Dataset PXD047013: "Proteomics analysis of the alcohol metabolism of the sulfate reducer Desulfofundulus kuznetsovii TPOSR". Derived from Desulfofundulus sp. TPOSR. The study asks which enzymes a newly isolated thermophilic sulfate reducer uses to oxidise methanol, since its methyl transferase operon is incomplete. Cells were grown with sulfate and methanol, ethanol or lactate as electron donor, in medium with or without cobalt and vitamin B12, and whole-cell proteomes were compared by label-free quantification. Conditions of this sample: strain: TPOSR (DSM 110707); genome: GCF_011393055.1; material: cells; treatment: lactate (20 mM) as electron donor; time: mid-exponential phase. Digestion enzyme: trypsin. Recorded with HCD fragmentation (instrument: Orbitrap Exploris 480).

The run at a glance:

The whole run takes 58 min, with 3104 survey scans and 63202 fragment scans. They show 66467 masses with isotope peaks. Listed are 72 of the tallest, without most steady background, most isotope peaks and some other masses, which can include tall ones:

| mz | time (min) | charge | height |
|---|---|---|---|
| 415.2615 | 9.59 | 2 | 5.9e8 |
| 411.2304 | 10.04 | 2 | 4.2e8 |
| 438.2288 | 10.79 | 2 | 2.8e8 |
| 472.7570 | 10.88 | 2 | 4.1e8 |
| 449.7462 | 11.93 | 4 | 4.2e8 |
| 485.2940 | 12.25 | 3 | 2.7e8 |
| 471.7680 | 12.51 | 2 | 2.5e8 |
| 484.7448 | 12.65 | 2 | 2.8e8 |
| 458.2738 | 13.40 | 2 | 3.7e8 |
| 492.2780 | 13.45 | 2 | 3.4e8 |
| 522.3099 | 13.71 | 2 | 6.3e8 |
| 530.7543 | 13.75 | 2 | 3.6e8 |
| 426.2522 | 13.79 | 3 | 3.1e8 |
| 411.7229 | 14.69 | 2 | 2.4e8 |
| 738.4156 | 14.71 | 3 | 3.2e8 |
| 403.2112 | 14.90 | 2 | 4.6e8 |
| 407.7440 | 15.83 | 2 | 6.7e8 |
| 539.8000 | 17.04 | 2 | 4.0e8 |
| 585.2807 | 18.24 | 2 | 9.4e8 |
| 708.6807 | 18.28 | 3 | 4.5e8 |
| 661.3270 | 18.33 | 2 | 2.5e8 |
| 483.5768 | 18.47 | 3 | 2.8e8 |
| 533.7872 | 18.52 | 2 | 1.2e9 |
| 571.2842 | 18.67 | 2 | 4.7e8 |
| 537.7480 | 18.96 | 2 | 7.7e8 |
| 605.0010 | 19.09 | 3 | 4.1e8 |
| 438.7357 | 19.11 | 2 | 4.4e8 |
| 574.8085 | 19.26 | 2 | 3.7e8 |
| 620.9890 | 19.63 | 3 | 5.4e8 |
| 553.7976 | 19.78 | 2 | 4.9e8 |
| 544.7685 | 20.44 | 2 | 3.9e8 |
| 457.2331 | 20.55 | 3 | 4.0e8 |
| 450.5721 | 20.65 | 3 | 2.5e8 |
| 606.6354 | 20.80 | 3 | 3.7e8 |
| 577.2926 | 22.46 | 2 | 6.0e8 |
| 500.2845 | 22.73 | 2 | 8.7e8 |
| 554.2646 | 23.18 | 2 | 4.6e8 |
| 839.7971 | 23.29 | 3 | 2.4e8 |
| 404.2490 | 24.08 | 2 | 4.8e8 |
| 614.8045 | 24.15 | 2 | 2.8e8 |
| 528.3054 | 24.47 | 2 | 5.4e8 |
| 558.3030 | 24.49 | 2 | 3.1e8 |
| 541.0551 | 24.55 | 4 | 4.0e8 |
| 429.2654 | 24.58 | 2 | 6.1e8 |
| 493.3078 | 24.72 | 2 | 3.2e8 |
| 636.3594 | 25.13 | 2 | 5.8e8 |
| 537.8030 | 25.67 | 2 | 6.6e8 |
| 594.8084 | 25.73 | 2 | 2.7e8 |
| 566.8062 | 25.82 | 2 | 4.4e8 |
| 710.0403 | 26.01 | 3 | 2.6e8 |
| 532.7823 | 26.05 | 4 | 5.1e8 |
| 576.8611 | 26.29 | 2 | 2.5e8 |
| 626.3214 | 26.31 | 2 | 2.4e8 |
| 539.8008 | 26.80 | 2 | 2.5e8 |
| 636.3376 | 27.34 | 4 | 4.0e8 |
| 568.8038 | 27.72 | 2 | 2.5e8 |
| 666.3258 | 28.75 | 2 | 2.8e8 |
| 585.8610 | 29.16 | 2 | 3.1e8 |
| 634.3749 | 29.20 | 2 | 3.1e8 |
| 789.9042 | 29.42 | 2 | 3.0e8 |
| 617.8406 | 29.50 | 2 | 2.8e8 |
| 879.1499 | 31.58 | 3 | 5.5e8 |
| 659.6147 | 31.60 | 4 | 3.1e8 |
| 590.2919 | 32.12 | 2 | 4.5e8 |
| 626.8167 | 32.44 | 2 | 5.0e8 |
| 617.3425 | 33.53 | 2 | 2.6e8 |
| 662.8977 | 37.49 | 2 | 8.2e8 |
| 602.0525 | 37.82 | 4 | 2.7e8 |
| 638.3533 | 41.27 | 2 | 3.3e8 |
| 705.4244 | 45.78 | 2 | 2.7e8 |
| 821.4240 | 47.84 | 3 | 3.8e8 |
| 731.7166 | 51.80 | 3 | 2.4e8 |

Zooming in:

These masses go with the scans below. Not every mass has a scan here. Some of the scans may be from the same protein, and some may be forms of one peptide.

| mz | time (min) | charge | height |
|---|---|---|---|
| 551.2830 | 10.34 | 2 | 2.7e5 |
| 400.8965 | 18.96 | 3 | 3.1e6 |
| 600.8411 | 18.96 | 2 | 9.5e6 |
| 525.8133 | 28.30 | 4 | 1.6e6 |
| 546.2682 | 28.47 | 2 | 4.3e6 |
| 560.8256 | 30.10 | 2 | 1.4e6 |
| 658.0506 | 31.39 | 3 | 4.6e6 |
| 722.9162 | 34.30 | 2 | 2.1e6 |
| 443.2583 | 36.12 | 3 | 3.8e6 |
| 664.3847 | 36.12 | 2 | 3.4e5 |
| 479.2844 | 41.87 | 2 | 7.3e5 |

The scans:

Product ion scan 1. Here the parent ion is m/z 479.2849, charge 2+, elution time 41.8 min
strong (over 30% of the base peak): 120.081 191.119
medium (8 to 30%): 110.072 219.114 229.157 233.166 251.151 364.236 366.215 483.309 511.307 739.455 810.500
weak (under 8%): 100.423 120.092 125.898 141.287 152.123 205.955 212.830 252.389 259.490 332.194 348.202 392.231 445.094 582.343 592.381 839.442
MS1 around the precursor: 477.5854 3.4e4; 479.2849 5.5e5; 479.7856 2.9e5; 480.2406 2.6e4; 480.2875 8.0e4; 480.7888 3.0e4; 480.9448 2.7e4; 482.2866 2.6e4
Possible identities:
* FAFIIHPL | 0.99
From: Predicted amino acid dehydrogenase (SAMN02745219_02727, A0A1M6JXE3, Desulfofundulus thermosubterraneus)
Labelled peaks: 110.07 = Imm-H | 120.08 = Imm-F | 191.12 = a_2+ | 219.11 = b_2+ | 229.16 = y_2+ | 251.15 = IH internal | 364.24 = IIH internal | 366.22 = y_3+ | 511.31 = FIIH internal | 592.38 = y_5+ | 739.46 = y_6+ | 810.50 = y_7+

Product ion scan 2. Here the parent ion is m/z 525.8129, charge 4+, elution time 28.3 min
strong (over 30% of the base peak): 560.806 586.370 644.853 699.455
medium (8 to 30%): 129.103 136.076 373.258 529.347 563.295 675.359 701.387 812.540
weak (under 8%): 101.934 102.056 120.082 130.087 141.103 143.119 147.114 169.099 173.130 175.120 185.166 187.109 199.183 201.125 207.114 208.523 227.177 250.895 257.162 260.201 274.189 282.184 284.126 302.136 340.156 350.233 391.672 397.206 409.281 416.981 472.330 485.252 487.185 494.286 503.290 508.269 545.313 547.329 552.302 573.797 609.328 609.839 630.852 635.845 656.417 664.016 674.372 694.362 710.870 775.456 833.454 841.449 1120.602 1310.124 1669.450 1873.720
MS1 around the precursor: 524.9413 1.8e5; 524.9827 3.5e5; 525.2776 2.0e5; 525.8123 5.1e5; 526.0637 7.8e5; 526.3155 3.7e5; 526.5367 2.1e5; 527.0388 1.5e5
Possible identities:
* KKVQTAYSVDPALIGGVVVR | 0.99
From: ATP synthase subunit delta (atpH, A0A1M6HNW3, Desulfofundulus thermosubterraneus)
Labelled peaks: 129.10 = b_2++ | 136.08 = Imm-Y | 141.10 = PA-CO internal | 169.10 = PA internal | 175.12 = y_1+ | 187.11 = SV internal | 199.18 = LI-CO internal | 227.18 = LI internal | 257.16 = y_2-NH3+ | 274.19 = y_2+ | 282.18 = PAL internal | 284.13 = DPA internal | 302.14 = SVD internal | 350.23 = y_7++ | 373.26 = y_3+ | 472.33 = y_4+ | 494.29 = b_9-H2O++ | 503.29 = b_9++ | 529.35 = y_5+ | 560.81 = b_10++ | 586.37 = y_6+ | 609.33 = b_11++ | 635.85 = b_12-H2O++ | 644.85 = b_12++ | 656.42 = b_6+ | 699.46 = y_7+ | 701.39 = b_13++ | 812.54 = y_8+ | 1120.60 = b_10+

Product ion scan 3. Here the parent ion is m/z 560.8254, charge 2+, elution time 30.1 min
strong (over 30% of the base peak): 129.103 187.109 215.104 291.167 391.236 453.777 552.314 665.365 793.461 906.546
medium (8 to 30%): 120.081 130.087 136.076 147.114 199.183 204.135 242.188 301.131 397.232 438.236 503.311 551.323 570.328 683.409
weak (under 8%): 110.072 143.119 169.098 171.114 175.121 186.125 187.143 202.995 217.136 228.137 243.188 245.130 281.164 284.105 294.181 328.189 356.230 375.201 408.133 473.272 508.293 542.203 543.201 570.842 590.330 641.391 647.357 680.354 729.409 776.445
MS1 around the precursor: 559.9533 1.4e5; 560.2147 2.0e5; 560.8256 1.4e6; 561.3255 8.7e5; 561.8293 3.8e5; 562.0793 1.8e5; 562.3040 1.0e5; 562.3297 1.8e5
Possible identities:
* DVLKNIFSGK | 0.99
From: ATP synthase subunit delta (atpH, A0A1M6HNW3, Desulfofundulus thermosubterraneus)
Labelled peaks: 120.08 = Imm-F | 129.10 = y_1-H2O+ | 130.09 = y_1-NH3+ | 147.11 = y_1+ | 186.13 = y_2-H2O+ | 187.11 = a_2+ | 204.14 = y_2+ | 215.10 = b_2+ | 228.14 = NI internal | 242.19 = LK internal | 291.17 = y_3+ | 328.19 = b_3+ | 356.23 = LKN internal | 397.23 = y_7++ | 438.24 = y_4+ | 453.78 = y_8++ | 503.31 = y_9++ | 551.32 = y_5+ | 552.31 = p-NH3++ | 570.33 = b_5+ | 647.36 = y_6-H2O+ | 665.37 = y_6+ | 683.41 = b_6+ | 793.46 = y_7+ | 906.55 = y_8+

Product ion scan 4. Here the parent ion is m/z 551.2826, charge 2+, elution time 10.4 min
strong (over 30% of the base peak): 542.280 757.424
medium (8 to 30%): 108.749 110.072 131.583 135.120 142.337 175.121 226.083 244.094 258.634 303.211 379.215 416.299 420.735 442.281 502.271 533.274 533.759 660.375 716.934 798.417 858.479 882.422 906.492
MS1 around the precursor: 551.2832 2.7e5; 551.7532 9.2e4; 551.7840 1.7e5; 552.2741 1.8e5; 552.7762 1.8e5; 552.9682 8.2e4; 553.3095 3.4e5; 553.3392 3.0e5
Possible identities:
* ENTPEDLKR | 0.99
From: Aldehyde ferredoxin oxidoreductase (GFC01_00365, A0A6N7IMD1, Desulfofundulus thermobenzoicus)
Labelled peaks: 175.12 = y_1+ | 226.08 = b_2-H2O+ | 244.09 = b_2+ | 303.21 = y_2+ | 379.22 = y_6++ | 416.30 = y_3+ | 420.74 = y_7-H2O++ | 542.28 = p-H2O++ | 660.38 = y_5+ | 757.42 = y_6+ | 858.48 = y_7+

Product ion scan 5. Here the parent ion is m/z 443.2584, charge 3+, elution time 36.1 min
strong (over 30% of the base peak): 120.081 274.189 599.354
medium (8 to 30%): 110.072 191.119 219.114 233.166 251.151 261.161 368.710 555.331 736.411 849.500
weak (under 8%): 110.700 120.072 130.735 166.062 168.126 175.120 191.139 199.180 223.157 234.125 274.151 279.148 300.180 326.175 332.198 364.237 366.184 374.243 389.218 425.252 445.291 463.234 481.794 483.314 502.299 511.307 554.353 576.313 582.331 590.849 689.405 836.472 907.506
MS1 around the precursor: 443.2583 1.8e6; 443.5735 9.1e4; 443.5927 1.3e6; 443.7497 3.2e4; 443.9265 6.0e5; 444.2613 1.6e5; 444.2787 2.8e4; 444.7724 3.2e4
Against scan 1, this peptide measures about 370.20 Da heavier. Shared peaks include scan 1's b_2+. Shifted by that mass: scan 1's y_2+ to 599.35 (y_5+ here), y_3+ to 736.41 (y_6+ here).
Possible identities:
* FAFIIHPLDVR | 0.99
From: Predicted amino acid dehydrogenase (SAMN02745219_02727, A0A1M6JXE3, Desulfofundulus thermosubterraneus)
Labelled peaks: 110.07 = Imm-H | 120.08 = Imm-F | 175.12 = y_1+ | 191.12 = a_2+ | 219.11 = b_2+ | 223.16 = IH-CO internal | 233.17 = FI-CO internal | 251.15 = IH internal | 261.16 = FI internal | 274.19 = y_2+ | 300.18 = y_5++ | 326.18 = PLD internal | 332.20 = AFI internal | 364.24 = IIH internal | 366.18 = b_3+ | 368.71 = y_6++ | 374.24 = FII internal | 389.22 = y_3+ | 425.25 = y_7++ | 463.23 = HPLD internal | 481.79 = y_8++ | 502.30 = y_4+ | 511.31 = FIIH internal | 555.33 = y_9++ | 582.33 = y_5-NH3+ | 590.85 = y_10++ | 599.35 = y_5+ | 736.41 = y_6+ | 849.50 = y_7+

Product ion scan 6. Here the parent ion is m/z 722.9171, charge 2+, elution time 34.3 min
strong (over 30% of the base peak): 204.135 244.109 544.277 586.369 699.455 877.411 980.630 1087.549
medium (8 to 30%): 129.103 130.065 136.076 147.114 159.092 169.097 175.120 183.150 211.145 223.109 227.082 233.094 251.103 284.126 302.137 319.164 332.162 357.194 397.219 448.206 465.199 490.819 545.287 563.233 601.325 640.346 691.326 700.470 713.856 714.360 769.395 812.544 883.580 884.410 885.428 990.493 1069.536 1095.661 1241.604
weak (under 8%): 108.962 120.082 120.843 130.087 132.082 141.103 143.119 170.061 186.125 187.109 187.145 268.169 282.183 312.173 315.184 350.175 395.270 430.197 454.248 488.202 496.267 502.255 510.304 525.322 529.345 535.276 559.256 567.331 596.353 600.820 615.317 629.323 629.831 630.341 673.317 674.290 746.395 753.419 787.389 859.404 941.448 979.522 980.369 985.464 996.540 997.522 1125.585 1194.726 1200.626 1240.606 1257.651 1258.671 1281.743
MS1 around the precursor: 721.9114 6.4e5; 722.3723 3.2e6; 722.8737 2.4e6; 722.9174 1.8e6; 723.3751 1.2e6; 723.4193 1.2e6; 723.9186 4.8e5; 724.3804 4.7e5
Relative to scan 2, the neutral mass is about 655.40 Da lighter. The peaks in common include that scan's y_1+, y_5+, y_6+, y_7+ and y_8+. Moved by the same mass: scan 2's b_10+ to 465.20 (b_4+ here).
Possible identities:
* YSVDPALIGGVVVR | 0.99
From: ATP synthase subunit delta (atpH, A0A1M6HNW3, Desulfofundulus thermosubterraneus)
Labelled peaks: 136.08 = Imm-Y | 175.12 = y_1+ | 223.11 = a_2+ | 233.09 = b_2-H2O+ | 251.10 = b_2+ | 282.18 = PAL internal | 284.13 = DPA internal | 302.14 = SVD internal | 332.16 = b_3-H2O+ | 350.18 = b_3+ | 395.27 = PALI internal | 465.20 = b_4+ | 490.82 = y_10++ | 529.35 = y_5+ | 586.37 = y_6+ | 699.46 = y_7+ | 812.54 = y_8+ | 883.58 = y_9+ | 980.63 = y_10+ | 1095.66 = y_11+ | 1194.73 = y_12+ | 1281.74 = y_13+

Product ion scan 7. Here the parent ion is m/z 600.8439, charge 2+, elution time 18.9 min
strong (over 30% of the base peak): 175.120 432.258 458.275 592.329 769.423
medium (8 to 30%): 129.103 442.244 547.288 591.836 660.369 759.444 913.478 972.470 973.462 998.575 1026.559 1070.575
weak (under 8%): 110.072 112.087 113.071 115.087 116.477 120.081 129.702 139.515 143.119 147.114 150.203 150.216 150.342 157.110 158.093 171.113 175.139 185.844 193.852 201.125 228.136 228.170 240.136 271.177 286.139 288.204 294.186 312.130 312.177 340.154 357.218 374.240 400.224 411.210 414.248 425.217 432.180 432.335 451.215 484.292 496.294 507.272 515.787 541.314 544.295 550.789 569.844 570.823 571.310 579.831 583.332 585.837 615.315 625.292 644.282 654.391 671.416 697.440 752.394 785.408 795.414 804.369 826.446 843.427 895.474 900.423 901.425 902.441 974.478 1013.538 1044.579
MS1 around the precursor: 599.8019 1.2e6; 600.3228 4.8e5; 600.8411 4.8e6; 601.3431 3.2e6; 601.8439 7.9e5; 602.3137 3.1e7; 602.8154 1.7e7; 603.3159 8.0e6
Possible identities:
* IGDRVIDGSLR | 0.99
From: ATP synthase subunit delta (atpH, A0A1M6HNW3, Desulfofundulus thermosubterraneus)
Labelled peaks: 112.09 = Imm-R-NH3 | 143.12 = a_2+ | 157.11 = y_1-H2O+ | 158.09 = y_1-NH3+ | 171.11 = b_2+ | 175.12 = y_1+ | 201.13 = SL internal | 271.18 = y_2-NH3+ | 286.14 = b_3+ | 288.20 = y_2+ | 414.25 = y_4-H2O+ | 425.22 = b_4-NH3+ | 432.26 = y_4+ | 442.24 = b_4+ | 458.28 = y_8++ | 484.29 = DRVI internal | 507.27 = y_9-NH3++ | 515.79 = y_9++ | 541.31 = b_5+ | 544.30 = y_10++ | 547.29 = y_5+ | 591.84 = p-H2O++ | 592.33 = p-NH3++ | 654.39 = b_6+ | 660.37 = y_6+ | 752.39 = b_7-NH3+ | 759.44 = y_7+ | 769.42 = b_7+ | 826.45 = b_8+ | 895.47 = b_9-H2O+ | 913.48 = b_9+ | 1013.54 = y_9-NH3+ | 1026.56 = b_10+ | 1070.58 = y_10-NH3+

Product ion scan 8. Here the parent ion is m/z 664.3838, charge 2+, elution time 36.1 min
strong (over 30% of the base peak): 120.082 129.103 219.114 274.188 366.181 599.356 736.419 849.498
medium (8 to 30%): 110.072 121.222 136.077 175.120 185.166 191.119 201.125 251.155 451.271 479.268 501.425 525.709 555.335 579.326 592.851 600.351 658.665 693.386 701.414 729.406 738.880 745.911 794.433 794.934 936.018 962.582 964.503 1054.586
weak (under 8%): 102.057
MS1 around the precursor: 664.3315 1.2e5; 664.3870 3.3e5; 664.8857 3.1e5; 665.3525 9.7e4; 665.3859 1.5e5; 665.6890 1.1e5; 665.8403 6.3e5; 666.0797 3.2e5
Same neutral mass as scan 5, in a different charge state and at about the same time. Shared peaks include scan 5's b_2+, b_3+, y_1+, y_2+, y_5+, y_6+, y_7+ and y_9++.
Possible identities:
* FAFIIHPLDVR | 0.99
From: Predicted amino acid dehydrogenase (SAMN02745219_02727, A0A1M6JXE3, Desulfofundulus thermosubterraneus)
Labelled peaks: 110.07 = Imm-H | 120.08 = Imm-F | 175.12 = y_1+ | 191.12 = a_2+ | 219.11 = b_2+ | 274.19 = y_2+ | 366.18 = b_3+ | 451.27 = a_4+ | 479.27 = b_4+ | 555.34 = y_9++ | 599.36 = y_5+ | 701.41 = a_6+ | 729.41 = b_6+ | 736.42 = y_6+ | 849.50 = y_7+ | 962.58 = y_8+ | 1054.59 = b_9+

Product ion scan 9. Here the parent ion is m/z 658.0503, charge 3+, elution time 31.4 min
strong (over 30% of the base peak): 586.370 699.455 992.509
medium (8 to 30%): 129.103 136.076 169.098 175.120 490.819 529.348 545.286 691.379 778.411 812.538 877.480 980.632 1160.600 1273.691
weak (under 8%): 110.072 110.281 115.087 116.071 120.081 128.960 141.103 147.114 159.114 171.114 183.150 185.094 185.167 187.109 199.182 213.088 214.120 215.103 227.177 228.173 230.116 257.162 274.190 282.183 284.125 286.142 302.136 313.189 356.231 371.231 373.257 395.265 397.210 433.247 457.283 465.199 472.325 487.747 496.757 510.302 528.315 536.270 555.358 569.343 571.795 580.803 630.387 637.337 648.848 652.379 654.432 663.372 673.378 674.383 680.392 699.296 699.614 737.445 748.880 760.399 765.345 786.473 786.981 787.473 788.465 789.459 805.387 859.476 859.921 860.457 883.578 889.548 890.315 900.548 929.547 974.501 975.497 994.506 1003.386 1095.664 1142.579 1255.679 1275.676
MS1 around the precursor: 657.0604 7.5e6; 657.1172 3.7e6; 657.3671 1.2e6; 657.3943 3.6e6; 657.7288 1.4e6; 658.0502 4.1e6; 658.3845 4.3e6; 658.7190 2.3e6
Against scan 2, the neutral mass is about 128.09 Da lighter. The peaks in common include that scan's y_1+, y_2+, y_3+, y_4+, y_5+, y_6+, y_7+ and y_8+. Moved by the same mass, divided by the ion's charge: scan 2's b_6+ to 528.32 (b_5+ here), b_10+ to 992.51 (b_9+ here), b_10++ to 496.76 (b_9++ here), b_11++ to 545.29 (b_10++ here), b_12++ to 580.80 (b_11++ here).
Possible identities:
* KVQTAYSVDPALIGGVVVR | 0.99
From: ATP synthase subunit delta (atpH, A0A1M6HNW3, Desulfofundulus thermosubterraneus)
Labelled peaks: 136.08 = Imm-Y | 141.10 = PA-CO internal | 159.11 = SV-CO internal | 169.10 = PA internal | 171.11 = IG internal | 175.12 = y_1+ | 185.09 = DP-CO internal | 187.11 = SV internal | 199.18 = LI-CO internal | 213.09 = DP internal | 214.12 = GGV internal | 215.10 = VD internal | 227.18 = LI internal | 228.17 = b_2+ | 230.12 = QT internal | 257.16 = y_2-NH3+ | 274.19 = y_2+ | 282.18 = PAL internal | 284.13 = DPA internal | 302.14 = SVD internal | 313.19 = GGVV internal | 356.23 = b_3+ | 373.26 = y_3+ | 395.27 = PALI internal | 397.21 = DPAL internal | 457.28 = b_4+ | 465.20 = YSVD internal | 472.33 = y_4+ | 487.75 = b_9-H2O++ | 490.82 = y_10++ | 496.76 = b_9++ | 510.30 = b_5-H2O+ | 528.32 = b_5+ | 529.35 = y_5+ | 545.29 = b_10++ | 569.34 = y_6-NH3+ | 571.80 = b_11-H2O++ | 580.80 = b_11++ | 586.37 = y_6+ | 637.34 = b_12++ | 652.38 = p-NH3+++ | 673.38 = b_6-H2O+ | 691.38 = b_6+ | 699.46 = y_7+ | 760.40 = b_7-H2O+ | 778.41 = b_7+ | 812.54 = y_8+ | 859.48 = b_8-H2O+ | 860.46 = b_8-NH3+ | 877.48 = b_8+ | 883.58 = y_9+ | 974.50 = b_9-H2O+ | 980.63 = y_10+ | 992.51 = b_9+ | 1095.66 = y_11+ | 1142.58 = b_11-H2O+ | 1160.60 = b_11+ | 1255.68 = b_12-H2O+ | 1273.69 = b_12+

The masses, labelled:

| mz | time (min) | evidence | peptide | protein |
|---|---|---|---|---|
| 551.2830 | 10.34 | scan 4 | ENTPEDLKR | Aldehyde ferredoxin oxidoreductase (A0A6N7IMD1) |
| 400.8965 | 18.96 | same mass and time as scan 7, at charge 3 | IGDRVIDGSLR | atpH |
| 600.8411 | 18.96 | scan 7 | IGDRVIDGSLR | atpH |
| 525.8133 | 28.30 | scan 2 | KKVQTAYSVDPALIGGVVVR | atpH |
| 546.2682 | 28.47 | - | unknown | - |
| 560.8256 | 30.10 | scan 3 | DVLKNIFSGK | atpH |
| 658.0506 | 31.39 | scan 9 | KVQTAYSVDPALIGGVVVR | atpH |
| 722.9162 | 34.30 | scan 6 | YSVDPALIGGVVVR | atpH |
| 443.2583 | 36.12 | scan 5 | FAFIIHPLDVR | Predicted amino acid dehydrogenase (A0A1M6JXE3) |
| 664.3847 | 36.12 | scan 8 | FAFIIHPLDVR | Predicted amino acid dehydrogenase (A0A1M6JXE3) |
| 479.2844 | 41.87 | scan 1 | FAFIIHPL | Predicted amino acid dehydrogenase (A0A1M6JXE3) |

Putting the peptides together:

- Scans 1, 5 and 8: 2 peptides of Predicted amino acid dehydrogenase (SAMN02745219_02727, A0A1M6JXE3, Desulfofundulus thermosubterraneus). These scans cover residues 4-14 of its 369 residues.
- Scans 2, 3, 6, 7 and 9: 5 peptides of ATP synthase subunit delta (atpH, A0A1M6HNW3, Desulfofundulus thermosubterraneus). These scans cover residues 60-69 and 136-166 of its 180 residues.